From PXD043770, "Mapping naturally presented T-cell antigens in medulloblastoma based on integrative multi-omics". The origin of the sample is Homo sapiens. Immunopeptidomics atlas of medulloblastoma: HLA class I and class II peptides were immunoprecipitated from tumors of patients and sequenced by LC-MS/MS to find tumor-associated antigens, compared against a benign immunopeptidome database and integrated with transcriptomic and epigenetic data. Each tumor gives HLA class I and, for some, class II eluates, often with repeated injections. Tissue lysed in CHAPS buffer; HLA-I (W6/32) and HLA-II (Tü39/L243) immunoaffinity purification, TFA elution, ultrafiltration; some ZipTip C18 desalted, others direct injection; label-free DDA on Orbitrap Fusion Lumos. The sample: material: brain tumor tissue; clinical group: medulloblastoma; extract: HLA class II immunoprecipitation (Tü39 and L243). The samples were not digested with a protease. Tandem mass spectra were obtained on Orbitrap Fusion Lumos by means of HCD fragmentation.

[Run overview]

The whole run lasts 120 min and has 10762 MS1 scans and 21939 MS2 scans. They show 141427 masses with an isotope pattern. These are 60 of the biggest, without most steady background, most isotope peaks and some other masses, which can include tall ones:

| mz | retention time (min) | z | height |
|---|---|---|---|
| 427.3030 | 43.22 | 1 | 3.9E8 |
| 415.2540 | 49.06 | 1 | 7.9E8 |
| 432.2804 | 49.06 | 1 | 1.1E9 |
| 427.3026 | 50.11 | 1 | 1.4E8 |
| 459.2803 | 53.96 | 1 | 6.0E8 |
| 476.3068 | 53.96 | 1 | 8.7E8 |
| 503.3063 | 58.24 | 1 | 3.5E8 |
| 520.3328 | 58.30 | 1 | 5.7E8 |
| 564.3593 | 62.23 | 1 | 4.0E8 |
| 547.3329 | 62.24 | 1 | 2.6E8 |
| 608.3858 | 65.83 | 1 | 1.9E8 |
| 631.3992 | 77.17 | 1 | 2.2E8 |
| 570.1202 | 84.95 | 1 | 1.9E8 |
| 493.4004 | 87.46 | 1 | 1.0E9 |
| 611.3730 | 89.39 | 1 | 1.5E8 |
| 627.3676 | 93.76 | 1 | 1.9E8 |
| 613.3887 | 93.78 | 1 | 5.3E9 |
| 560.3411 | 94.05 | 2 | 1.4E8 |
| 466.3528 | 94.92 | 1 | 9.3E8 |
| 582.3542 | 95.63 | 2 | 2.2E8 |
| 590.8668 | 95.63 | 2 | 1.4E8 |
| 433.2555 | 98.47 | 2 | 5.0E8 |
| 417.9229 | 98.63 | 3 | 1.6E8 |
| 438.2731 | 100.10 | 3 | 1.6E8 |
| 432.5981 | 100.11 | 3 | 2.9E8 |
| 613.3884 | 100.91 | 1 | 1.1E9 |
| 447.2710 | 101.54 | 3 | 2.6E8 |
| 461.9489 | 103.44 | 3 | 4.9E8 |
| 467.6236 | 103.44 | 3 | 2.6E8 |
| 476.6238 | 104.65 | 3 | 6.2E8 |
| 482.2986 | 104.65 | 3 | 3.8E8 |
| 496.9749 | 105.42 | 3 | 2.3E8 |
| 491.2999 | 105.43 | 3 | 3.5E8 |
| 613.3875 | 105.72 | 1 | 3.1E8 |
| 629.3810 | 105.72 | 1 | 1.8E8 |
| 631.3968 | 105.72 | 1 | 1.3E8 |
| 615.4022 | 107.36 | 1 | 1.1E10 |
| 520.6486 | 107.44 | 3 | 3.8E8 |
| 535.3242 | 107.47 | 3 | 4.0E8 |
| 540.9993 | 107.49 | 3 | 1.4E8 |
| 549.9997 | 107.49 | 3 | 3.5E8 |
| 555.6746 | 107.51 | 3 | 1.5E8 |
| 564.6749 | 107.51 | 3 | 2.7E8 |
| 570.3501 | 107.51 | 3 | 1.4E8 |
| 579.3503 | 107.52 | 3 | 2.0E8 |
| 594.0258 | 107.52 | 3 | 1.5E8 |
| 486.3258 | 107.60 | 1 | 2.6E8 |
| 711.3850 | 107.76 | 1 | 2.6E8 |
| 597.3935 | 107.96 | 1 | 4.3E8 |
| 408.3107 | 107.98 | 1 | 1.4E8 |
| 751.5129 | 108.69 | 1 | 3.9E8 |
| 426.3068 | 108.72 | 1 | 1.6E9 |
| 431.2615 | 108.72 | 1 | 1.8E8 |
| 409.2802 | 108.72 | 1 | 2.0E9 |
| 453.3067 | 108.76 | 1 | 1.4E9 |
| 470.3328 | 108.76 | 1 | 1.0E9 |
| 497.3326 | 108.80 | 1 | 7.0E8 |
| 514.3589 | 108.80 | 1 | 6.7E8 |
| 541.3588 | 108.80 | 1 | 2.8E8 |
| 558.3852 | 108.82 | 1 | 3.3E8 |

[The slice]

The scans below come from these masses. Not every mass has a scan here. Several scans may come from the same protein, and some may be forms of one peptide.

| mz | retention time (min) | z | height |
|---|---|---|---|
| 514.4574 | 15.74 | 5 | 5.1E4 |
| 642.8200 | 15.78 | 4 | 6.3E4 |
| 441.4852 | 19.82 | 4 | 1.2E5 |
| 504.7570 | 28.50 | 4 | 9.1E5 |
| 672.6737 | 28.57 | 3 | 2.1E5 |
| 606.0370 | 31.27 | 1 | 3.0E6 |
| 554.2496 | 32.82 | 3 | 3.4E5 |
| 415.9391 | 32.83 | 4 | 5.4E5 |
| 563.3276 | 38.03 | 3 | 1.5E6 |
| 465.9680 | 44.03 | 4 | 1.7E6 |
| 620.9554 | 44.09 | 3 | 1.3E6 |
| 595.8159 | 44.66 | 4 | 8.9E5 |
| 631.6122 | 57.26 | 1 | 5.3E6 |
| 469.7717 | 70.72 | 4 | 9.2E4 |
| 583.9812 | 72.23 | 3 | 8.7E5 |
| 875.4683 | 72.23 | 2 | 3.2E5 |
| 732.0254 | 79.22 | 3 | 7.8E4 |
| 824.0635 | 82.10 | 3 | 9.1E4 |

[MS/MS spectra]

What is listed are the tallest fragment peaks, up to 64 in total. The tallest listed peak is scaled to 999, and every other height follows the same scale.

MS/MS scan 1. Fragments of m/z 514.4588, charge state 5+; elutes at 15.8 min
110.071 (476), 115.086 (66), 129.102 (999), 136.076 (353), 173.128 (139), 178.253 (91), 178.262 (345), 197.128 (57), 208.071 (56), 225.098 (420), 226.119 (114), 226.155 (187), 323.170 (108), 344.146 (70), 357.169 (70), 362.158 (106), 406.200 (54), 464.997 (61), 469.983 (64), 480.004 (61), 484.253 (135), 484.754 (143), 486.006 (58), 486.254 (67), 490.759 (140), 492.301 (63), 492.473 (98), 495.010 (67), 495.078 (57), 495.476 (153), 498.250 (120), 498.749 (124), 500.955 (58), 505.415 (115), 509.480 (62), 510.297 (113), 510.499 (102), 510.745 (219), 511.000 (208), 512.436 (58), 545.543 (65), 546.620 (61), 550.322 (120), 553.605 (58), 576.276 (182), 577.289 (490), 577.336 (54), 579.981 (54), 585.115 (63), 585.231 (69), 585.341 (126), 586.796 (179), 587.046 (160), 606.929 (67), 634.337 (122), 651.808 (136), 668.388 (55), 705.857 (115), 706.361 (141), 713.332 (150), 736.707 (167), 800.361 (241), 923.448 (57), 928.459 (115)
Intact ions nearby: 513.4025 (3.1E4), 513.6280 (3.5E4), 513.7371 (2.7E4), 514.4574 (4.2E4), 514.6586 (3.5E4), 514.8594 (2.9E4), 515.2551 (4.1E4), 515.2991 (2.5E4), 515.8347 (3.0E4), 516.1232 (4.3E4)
Top hit: SHHPARTAHYGSLPQKSHGRTQD (fairly high, 90%)
Assigned peaks:
ion	m/z
imm. H	110.071
imm. Y	136.076
b2+	225.098
b3-H2O+	344.146
y6++	357.169
b3+	362.158
b9++	498.250
b9++ iso1	498.749
y5+	576.276
y10++	577.289
internal-PARTAH	634.337
b12++	651.808
y13++	705.857
y13++ iso1	706.361
y6+	713.332
y7+	800.361
y8+	928.459

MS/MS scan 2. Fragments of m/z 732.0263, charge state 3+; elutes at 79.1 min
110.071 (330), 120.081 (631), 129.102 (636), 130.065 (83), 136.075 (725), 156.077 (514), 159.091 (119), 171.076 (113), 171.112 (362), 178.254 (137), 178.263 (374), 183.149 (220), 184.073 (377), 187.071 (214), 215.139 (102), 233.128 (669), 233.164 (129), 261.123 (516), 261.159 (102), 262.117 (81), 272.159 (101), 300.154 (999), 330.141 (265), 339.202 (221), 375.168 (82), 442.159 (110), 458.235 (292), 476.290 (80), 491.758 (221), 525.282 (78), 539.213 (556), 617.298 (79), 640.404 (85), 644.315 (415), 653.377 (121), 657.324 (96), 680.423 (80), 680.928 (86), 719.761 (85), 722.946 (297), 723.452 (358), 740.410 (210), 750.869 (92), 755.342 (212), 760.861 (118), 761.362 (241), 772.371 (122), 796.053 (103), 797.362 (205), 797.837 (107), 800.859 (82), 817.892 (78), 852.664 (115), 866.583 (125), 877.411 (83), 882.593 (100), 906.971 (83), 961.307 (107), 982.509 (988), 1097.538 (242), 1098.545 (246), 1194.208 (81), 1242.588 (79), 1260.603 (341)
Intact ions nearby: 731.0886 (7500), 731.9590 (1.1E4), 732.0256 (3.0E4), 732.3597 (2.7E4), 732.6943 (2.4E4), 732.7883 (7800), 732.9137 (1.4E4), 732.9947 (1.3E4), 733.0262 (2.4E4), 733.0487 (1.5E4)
Top hit: LGELFNPYYDPLQWKSSH (high, 99%)
Assigned peaks:
ion	m/z
imm. H	110.071
imm. F	120.081
imm. Y	136.075
y1+	156.077
imm. W	159.091
b2+	171.112
internal-GE	187.071
internal-PY-CO	233.128
internal-LF-CO	233.164
internal-PY	261.123
internal-LF	261.159
internal-FN	262.117
a3+	272.159
b3+	300.154
y3+	330.141
internal-PLQ	339.202
internal-NPY	375.168
internal-YYD	442.159
y4+	458.235
y8++	491.758
internal-PLQW	525.282
internal-PYYD	539.213
y5+	644.315
internal-PLQWK	653.377
b6-NH3+	657.324
internal-PLQWKS	740.410
y6-NH3+	755.342
y12++	760.861
y6+	772.371
y8+	982.509
b9+	1097.538
b9+ iso1	1098.545
y10-H2O+	1242.588
y10+	1260.603

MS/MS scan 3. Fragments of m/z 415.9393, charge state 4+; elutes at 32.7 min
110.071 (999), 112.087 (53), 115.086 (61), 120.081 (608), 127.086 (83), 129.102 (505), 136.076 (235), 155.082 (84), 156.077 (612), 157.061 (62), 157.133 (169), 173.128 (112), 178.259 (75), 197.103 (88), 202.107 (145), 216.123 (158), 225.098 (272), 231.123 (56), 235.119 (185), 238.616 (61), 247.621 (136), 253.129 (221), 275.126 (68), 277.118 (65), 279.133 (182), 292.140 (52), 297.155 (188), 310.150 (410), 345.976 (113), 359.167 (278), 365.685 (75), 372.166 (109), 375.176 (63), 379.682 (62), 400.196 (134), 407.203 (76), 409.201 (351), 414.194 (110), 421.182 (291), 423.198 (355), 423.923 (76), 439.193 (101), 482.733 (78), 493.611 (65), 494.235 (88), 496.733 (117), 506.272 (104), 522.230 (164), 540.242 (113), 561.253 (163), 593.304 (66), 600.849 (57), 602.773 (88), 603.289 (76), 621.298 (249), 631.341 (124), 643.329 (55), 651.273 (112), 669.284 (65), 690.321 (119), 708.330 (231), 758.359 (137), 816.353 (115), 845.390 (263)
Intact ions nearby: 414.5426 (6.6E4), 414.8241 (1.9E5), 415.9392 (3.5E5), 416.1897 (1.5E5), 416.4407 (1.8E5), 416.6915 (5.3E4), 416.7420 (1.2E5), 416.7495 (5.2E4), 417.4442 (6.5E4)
Top hit: SDRYVSHFETEGPH (high, 99%)
Assigned peaks:
ion	m/z
imm. H	110.071
imm. R-NH3	112.087
imm. F	120.081
internal-GP-CO	127.086
imm. Y	136.076
internal-GP	155.082
y1+	156.077
internal-SH-CO	197.103
internal-SH	225.098
y2-H2O+	235.119
y2+	253.129
internal-FE	277.118
y3-H2O+	292.140
y3+	310.150
b3+	359.167
internal-SHF	372.166
b7-H2O++	414.194
y4-H2O+	421.182
b7++	423.198
y4+	439.193
a4+	494.235
b8++	496.733
internal-RYVS	506.272
b4+	522.230
y5+	540.242
b9++	561.253
a5+	593.304
b10-H2O++	602.773
b5-H2O+	603.289
b5+	621.298
y6-H2O+	651.273
y6+	669.284
b6-H2O+	690.321
b6+	708.330
y7+	816.353
b7+	845.390

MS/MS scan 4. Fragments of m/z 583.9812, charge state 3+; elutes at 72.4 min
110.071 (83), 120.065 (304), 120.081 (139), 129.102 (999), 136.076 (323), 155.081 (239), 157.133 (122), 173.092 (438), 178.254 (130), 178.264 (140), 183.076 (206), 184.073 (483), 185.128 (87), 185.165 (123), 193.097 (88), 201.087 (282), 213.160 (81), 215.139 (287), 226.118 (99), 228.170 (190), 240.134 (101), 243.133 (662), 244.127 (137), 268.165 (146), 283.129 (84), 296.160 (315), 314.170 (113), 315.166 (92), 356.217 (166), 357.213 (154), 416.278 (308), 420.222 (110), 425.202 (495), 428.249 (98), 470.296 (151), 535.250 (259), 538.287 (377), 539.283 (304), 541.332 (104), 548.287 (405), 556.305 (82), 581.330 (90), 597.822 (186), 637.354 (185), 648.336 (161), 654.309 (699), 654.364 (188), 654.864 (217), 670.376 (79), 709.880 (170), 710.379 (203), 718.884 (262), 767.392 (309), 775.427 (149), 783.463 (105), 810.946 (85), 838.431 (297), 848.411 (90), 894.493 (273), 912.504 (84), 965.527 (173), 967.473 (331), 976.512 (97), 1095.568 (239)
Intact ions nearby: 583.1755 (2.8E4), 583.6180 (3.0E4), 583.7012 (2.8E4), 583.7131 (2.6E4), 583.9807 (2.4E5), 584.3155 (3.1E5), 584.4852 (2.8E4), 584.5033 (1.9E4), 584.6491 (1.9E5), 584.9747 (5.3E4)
Top hit: EALELVKEAIDKAGYT (high, 99%)
Assigned peaks:
ion	m/z
y1+	120.065
imm. Y	136.076
internal-AL-CO	157.133
a2+	173.092
b2-H2O+	183.076
internal-AL	185.128
internal-LV-CO	185.165
b2+	201.087
internal-LV	213.160
internal-LE-CO	215.139
internal-VK	228.170
internal-LE	243.133
internal-DK	244.127
y2+	283.129
b3-H2O+	296.160
b3+	314.170
internal-DKA	315.166
internal-LEL	356.217
internal-VKE	357.213
internal-KAGY	420.222
b4-H2O+	425.202
internal-VKEA	428.249
internal-ELVK	470.296
b5-H2O+	538.287
y5+	539.283
y10++	548.287
y11++	597.822
b6-H2O+	637.354
y6+	654.309
y12++	654.364
y12++ iso1	654.864
b12++	670.376
y13-H2O++	709.880
y13-H2O++ iso1	710.379
y13++	718.884
y7+	767.392
y14++	775.427
b7+	783.463
y15++	810.946
y8+	838.431
b8-H2O+	894.493
b8+	912.504
b9-H2O+	965.527
y9+	967.473
y10+	1095.568

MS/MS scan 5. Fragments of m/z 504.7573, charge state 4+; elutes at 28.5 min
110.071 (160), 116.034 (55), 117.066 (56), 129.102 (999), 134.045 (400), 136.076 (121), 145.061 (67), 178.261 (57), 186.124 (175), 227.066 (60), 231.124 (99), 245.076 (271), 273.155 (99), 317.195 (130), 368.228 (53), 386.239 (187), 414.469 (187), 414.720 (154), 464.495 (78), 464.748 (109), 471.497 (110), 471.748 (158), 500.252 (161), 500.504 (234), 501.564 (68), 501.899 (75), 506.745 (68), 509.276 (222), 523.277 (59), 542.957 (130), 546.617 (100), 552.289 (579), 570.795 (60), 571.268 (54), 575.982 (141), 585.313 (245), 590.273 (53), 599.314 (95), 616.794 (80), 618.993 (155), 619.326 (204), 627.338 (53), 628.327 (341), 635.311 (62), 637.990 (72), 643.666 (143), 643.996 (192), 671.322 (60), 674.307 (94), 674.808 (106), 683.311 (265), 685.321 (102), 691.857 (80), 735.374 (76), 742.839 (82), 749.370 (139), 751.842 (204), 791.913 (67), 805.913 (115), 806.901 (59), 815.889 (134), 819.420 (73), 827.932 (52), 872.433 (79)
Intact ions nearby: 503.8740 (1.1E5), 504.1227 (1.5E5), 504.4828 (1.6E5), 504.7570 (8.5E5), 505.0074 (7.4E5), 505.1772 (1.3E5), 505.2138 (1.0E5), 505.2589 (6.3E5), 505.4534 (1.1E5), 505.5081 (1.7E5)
Top hit: SGKIKHWNRFRDEVED (high, 99%)
Assigned peaks:
ion	m/z
imm. H	110.071
y1-H2O+	116.034
a2+	117.066
y1+	134.045
b2+	145.061
internal-GK	186.124
y2-H2O+	245.076
b3+	273.155
b6-H2O++	317.195
b4-H2O+	368.228
b4+	386.239
p-H2O++++	500.252
p-NH3++++	500.504
y11+++	501.564
y11+++ iso1	501.899
b12+++	509.276
b13+++	552.289
b14+++	585.313
y9++	590.273
b10-NH3++	619.326
b15+++	628.327
y15+++	643.666
y15+++ iso1	643.996
y10-H2O++	674.307
y10-H2O++ iso1	674.808
y10++	683.311
y11-H2O++	742.839
y11++	751.842
y12++	815.889
b13-NH3++	819.420
b13++	827.932
y13++	872.433

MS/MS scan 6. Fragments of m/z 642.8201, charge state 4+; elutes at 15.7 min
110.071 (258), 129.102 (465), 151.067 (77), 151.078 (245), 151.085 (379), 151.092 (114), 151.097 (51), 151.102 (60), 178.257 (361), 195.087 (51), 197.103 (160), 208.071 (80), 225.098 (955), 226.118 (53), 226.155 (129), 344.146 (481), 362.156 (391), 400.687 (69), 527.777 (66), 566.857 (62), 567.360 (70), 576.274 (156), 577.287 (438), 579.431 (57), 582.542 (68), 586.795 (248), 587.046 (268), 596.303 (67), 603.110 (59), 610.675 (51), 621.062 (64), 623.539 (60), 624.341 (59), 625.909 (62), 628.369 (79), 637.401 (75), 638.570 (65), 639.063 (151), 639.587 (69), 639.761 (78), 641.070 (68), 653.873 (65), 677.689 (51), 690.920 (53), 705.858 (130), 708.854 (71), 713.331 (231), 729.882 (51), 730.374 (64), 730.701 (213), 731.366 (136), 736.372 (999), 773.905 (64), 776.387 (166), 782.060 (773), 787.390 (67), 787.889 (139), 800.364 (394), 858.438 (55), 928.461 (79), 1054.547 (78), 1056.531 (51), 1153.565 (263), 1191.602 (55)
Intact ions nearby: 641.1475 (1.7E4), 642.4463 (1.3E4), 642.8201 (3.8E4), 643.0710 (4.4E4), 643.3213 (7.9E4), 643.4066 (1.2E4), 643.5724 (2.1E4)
Same neutral mass as scan 1, at another charge and at about the same time. The peaks in common include scan 1's b2+, b3+, y5+, y6+, y7+, y8+, y10++ and y13++.
Top hit: SHHPARTAHYGSLPQKSHGRTQD (high, 99%)
Assigned peaks:
ion	m/z
imm. H	110.071
internal-HG	195.087
a2+	197.103
b2+	225.098
internal-PQ	226.118
b3-H2O+	344.146
b3+	362.156
y7++	400.687
y5+	576.274
y10++	577.287
y21++++	586.795
y21++++ iso1	587.046
y22++++	621.062
p-NH3++++	638.570
y13++	705.858
y6+	713.331
y20+++	736.372
y21+++	782.060
b7+	787.390
y7+	800.364
b8+	858.438
y8+	928.461
y9+	1056.531
y10+	1153.565

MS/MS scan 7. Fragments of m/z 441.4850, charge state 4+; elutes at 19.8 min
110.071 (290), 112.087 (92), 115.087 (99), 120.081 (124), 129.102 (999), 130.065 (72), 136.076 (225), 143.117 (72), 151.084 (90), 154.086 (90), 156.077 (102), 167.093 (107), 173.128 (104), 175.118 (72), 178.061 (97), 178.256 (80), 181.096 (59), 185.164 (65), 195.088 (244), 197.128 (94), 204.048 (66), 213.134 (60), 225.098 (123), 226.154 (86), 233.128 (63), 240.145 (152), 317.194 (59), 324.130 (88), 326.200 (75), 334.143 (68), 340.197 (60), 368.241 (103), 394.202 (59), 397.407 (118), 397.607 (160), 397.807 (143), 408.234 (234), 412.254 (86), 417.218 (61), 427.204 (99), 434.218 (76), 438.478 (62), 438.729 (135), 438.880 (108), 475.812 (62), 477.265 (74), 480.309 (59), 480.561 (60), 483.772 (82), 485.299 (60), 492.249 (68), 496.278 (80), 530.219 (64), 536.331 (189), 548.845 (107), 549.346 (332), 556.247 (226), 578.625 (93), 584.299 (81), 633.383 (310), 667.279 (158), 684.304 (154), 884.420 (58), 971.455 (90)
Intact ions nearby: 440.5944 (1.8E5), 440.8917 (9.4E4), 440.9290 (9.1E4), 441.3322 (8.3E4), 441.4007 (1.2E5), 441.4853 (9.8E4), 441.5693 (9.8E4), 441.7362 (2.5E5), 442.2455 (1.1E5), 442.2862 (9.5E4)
Top hit: GHEKKVISSLQEDRH (high, 99%)
Assigned peaks:
ion	m/z
imm. H	110.071
imm. R-NH3	112.087
y1+	156.077
a2+	167.093
b2+	195.088
b3+	324.130
y5-NH3++	334.143
b6++	340.197
y3+	427.204
b4-H2O+	434.218
b9++	483.772
y4+	556.247
y5-NH3+	667.279
y5+	684.304
y7+	884.420
y8+	971.455

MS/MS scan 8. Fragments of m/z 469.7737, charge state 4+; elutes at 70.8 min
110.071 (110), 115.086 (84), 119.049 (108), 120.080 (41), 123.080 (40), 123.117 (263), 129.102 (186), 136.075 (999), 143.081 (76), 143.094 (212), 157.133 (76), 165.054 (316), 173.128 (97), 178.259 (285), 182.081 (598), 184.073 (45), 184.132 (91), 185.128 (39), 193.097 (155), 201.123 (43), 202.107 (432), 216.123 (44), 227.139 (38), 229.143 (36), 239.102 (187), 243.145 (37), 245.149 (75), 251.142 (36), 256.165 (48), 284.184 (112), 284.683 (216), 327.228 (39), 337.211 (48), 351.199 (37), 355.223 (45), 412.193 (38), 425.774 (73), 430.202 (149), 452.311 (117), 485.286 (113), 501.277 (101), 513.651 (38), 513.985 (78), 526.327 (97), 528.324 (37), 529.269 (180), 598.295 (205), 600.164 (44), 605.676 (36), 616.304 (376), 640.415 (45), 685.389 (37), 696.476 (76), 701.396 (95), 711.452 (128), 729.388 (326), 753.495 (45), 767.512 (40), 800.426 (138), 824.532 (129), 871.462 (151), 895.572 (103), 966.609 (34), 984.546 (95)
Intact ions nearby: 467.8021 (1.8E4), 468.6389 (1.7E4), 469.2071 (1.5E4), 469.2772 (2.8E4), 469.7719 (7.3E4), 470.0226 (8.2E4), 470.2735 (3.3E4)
Top hit: ERSGVSLAALKKALAAAGY (high, 99%)
Assigned peaks:
ion	m/z
internal-AA-CO	115.086
imm. Y	136.075
internal-AA	143.081
internal-LA-CO	157.133
internal-SL-CO	173.128
y1+	182.081
internal-LA	185.128
internal-SL	201.123
y2+	239.102
internal-LAA	256.165
b4-H2O+	412.193
b4+	430.202
a5+	501.277
b5+	529.269
b6-H2O+	598.295
b6+	616.304
a7+	701.396
b7+	729.388
b8+	800.426
b9+	871.462
b10+	984.546

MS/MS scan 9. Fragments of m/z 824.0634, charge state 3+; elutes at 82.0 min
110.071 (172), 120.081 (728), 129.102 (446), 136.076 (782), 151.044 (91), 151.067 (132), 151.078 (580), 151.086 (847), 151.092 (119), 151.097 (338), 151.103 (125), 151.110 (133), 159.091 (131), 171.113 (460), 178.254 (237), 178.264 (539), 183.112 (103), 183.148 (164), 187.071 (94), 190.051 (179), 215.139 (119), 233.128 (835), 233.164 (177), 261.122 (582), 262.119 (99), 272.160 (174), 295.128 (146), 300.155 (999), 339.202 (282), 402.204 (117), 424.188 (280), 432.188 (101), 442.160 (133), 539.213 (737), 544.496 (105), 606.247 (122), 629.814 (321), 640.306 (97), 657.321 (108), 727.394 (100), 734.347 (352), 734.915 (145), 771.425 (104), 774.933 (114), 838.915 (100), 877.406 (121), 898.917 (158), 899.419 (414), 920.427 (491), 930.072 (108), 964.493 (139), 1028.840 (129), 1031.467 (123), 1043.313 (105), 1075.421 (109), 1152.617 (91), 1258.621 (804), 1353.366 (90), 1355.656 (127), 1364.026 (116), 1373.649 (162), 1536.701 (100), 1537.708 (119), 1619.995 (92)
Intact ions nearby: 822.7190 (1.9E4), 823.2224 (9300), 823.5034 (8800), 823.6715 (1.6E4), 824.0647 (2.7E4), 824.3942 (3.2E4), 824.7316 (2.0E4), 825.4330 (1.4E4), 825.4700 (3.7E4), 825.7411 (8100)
Against scan 2, this peptide measures about 276.11 Da heavier. Shared peaks include scan 2's b2+ and b3+. Moved by the same mass: scan 2's y1+ to 432.188 (y3+ here), y3+ to 606.247 (y5+ here), y4+ to 734.347 (y6+ here), y5+ to 920.427 (y7+ here), y8+ to 1258.621 (y10+ here).
Top hit: LGELFNPYYDPLQWKSSHFE (high, 99%)
Assigned peaks:
ion	m/z
imm. H	110.071
imm. F	120.081
imm. Y	136.076
imm. W	159.091
b2+	171.113
a3+	272.160
y2+	295.128
b3+	300.155
internal-PLQ	339.202
internal-PYY	424.188
y3+	432.188
internal-YYD	442.160
internal-PYYD	539.213
y5+	606.247
y10++	629.814
b6-NH3+	657.321
y6+	734.347
y14++	898.917
y7+	920.427
y8-NH3+	1031.467
y10+	1258.621
y11+	1373.649
y12+	1536.701
y12+ iso1	1537.708

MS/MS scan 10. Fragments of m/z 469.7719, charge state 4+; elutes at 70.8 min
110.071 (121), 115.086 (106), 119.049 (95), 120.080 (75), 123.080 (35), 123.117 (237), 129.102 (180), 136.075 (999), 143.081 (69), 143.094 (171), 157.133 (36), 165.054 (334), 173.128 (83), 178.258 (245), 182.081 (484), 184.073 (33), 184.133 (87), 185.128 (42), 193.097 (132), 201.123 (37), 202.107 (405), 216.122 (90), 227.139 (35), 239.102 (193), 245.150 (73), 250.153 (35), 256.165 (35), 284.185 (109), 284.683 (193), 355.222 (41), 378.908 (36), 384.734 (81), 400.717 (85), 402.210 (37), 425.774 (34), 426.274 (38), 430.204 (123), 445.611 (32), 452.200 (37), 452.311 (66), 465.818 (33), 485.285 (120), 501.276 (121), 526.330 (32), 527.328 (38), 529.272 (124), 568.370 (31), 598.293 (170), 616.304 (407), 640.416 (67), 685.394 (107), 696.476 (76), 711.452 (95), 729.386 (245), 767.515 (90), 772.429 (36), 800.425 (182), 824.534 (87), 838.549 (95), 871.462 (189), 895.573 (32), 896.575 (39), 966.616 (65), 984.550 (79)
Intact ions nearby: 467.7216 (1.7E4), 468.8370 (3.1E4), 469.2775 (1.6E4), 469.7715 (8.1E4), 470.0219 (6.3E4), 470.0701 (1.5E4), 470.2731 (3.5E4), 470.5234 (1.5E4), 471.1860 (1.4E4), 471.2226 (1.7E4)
The same precursor as scan 8 and at about the same time. The peaks in common include scan 8's b5+, b6+, b7+, b8+, b9+, b10+, y1+ and y2+.
Top hit: ERSGVSLAALKKALAAAGY (high, 98%)
Assigned peaks:
ion	m/z
internal-AA-CO	115.086
imm. Y	136.075
internal-AA	143.081
internal-LA-CO	157.133
internal-SL-CO	173.128
y1+	182.081
internal-LA	185.128
internal-SL	201.123
y2+	239.102
internal-LAA	256.165
b8++	400.717
a4+	402.210
b4+	430.204
a5+	501.276
b5+	529.272
b6-H2O+	598.293
b6+	616.304
b7+	729.386
a8+	772.429
b8+	800.425
b9+	871.462
b10+	984.550

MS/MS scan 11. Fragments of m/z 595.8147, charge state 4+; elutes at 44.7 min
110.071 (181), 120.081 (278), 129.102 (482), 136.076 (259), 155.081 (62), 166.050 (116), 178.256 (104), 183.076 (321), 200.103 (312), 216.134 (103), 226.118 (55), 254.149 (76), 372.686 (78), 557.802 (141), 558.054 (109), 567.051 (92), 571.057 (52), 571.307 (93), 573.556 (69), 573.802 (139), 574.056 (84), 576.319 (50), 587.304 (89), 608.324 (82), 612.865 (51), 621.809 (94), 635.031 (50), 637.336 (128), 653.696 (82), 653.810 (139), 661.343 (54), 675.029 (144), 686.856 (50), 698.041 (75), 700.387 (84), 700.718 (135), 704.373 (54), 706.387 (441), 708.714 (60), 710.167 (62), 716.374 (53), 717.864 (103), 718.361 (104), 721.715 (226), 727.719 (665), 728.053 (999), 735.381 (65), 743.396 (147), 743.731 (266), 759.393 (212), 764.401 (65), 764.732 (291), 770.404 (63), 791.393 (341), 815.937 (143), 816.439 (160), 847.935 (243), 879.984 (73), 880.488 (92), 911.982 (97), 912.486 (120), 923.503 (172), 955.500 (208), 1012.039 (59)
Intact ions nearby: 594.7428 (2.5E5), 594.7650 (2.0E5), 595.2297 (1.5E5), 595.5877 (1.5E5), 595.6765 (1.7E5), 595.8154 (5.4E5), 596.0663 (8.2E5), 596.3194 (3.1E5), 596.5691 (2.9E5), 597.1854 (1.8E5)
Top hit: AQGTLSKIFKLGGRDSRSGSPM[+15.9949]A (high, 98%)
Assigned peaks:
ion	m/z
imm. F	120.081
b2-NH3+	183.076
b2+	200.103
y17+++	608.324
y13-CH4SO++	621.809
y18+++	637.336
y13++	653.810
y19+++	675.029
y20+++	708.714
y14++	717.864
y14++ iso1	718.361
y21+++	727.719
y21+++ iso1	728.053
y15-CH4SO++	759.393
b22+++	764.401
y22+++	770.404
y15++	791.393
y16-CH4SO++	815.937
y16-CH4SO++ iso1	816.439
y16++	847.935
y17-CH4SO++	879.984
y17-CH4SO++ iso1	880.488
y17++	911.982
y17++ iso1	912.486
y18-CH4SO++	923.503
y18++	955.500
y19++	1012.039

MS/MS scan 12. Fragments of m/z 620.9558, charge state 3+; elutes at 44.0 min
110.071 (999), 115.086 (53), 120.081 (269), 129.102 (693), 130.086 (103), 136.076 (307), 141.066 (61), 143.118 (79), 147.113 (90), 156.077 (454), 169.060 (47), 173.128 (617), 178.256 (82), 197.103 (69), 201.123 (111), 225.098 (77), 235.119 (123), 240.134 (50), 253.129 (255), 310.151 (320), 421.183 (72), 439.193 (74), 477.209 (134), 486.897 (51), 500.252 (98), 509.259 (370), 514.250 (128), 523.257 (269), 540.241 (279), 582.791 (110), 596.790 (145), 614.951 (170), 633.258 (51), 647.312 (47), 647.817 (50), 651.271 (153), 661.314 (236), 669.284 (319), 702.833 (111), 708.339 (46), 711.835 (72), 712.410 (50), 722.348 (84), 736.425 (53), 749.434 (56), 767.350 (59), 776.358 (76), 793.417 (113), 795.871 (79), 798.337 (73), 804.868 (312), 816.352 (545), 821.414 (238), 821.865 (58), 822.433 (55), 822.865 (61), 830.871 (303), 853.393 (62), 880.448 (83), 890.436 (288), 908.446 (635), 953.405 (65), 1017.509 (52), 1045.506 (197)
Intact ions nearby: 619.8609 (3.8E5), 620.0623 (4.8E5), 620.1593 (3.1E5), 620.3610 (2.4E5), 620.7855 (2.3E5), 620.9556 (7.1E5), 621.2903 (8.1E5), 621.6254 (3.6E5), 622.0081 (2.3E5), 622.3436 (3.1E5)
Against scan 3, this peptide measures about 200.12 Da heavier. The peaks in common include that scan's y1+, y2+, y3+, y4+, y5+, y6+ and y7+. Shifted by that mass, divided by the ion's charge: that scan's b4+ to 722.348 (b6+ here), b5+ to 821.414 (b7+ here), b6+ to 908.446 (b8+ here), b7+ to 1045.506 (b9+ here), b7++ to 523.257 (b9++ here).
Top hit: SLSDRYVSHFETEGPH (high, 99%)
Assigned peaks:
ion	m/z
imm. H	110.071
imm. F	120.081
imm. Y	136.076
y1+	156.077
a2+	173.128
internal-SH-CO	197.103
b2+	201.123
internal-SH	225.098
y2-H2O+	235.119
y2+	253.129
y3+	310.151
y4-H2O+	421.183
y4+	439.193
y8++	477.209
b9-H2O++	514.250
b9++	523.257
y5+	540.241
b10++	596.790
p-H2O+++	614.951
y6-H2O+	651.271
b11++	661.314
y6+	669.284
b12-H2O++	702.833
b12++	711.835
b6+	722.348
b13-H2O++	767.350
b13++	776.358
a7+	793.417
y7-H2O+	798.337
b14++	804.868
y7+	816.352
b7+	821.414
y14-H2O++	821.865
y14++	830.871
b15++	853.393
a8+	880.448
b8-H2O+	890.436
b8+	908.446
y8+	953.405
a9+	1017.509
b9+	1045.506

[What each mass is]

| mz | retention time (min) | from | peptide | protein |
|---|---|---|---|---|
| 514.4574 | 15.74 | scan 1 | SHHPARTAHYGSLPQKSHGRTQD | MBP |
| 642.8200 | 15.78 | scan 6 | SHHPARTAHYGSLPQKSHGRTQD | MBP |
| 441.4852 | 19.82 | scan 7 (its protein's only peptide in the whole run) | GHEKKVISSLQEDRH | FCGR1A (or a close relative) (rests on one peptide) |
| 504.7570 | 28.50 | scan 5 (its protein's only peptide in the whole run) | SGKIKHWNRFRDEVED | SPOCK2 (rests on one peptide) |
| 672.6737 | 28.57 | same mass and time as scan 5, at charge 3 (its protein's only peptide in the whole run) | SGKIKHWNRFRDEVED | SPOCK2 (rests on one peptide) |
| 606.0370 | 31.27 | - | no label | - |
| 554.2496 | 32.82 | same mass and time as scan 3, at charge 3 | SDRYVSHFETEGPH | C4A (or a close relative) |
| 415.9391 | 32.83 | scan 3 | SDRYVSHFETEGPH | C4A (or a close relative) |
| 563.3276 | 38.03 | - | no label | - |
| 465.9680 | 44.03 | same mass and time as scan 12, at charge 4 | SLSDRYVSHFETEGPH | C4A (or a close relative) |
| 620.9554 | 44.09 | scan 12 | SLSDRYVSHFETEGPH | C4A (or a close relative) |
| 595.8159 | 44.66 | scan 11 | AQGTLSKIFKLGGRDSRSGSPM[+15.9949]A | MBP |
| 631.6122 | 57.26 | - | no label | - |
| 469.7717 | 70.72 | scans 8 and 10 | ERSGVSLAALKKALAAAGY | H1-4 (or a close relative) |
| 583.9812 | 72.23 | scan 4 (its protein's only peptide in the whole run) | EALELVKEAIDKAGYT | ENO2 (rests on one peptide) |
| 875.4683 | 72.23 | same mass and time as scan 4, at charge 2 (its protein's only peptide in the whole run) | EALELVKEAIDKAGYT | ENO2 (rests on one peptide) |
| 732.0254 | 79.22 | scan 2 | LGELFNPYYDPLQWKSSH | CHGB |
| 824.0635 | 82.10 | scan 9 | LGELFNPYYDPLQWKSSHFE | CHGB |

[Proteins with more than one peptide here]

- Scans 1, 6 and 11: 2 peptides of Myelin basic protein (MBP, P02686). These scans cover residues 194-216 and 280-302 of its 304 residues.
- Scans 2 and 9: 2 peptides of Secretogranin-1 (CHGB, P05060). These scans cover residues 518-537 of its 677 residues.
- Scans 3 and 12: 2 peptides of Complement C4-A (C4A, P0C0L4). These scans cover residues 1506-1521 of its 1744 residues. Each could also come from a close relative.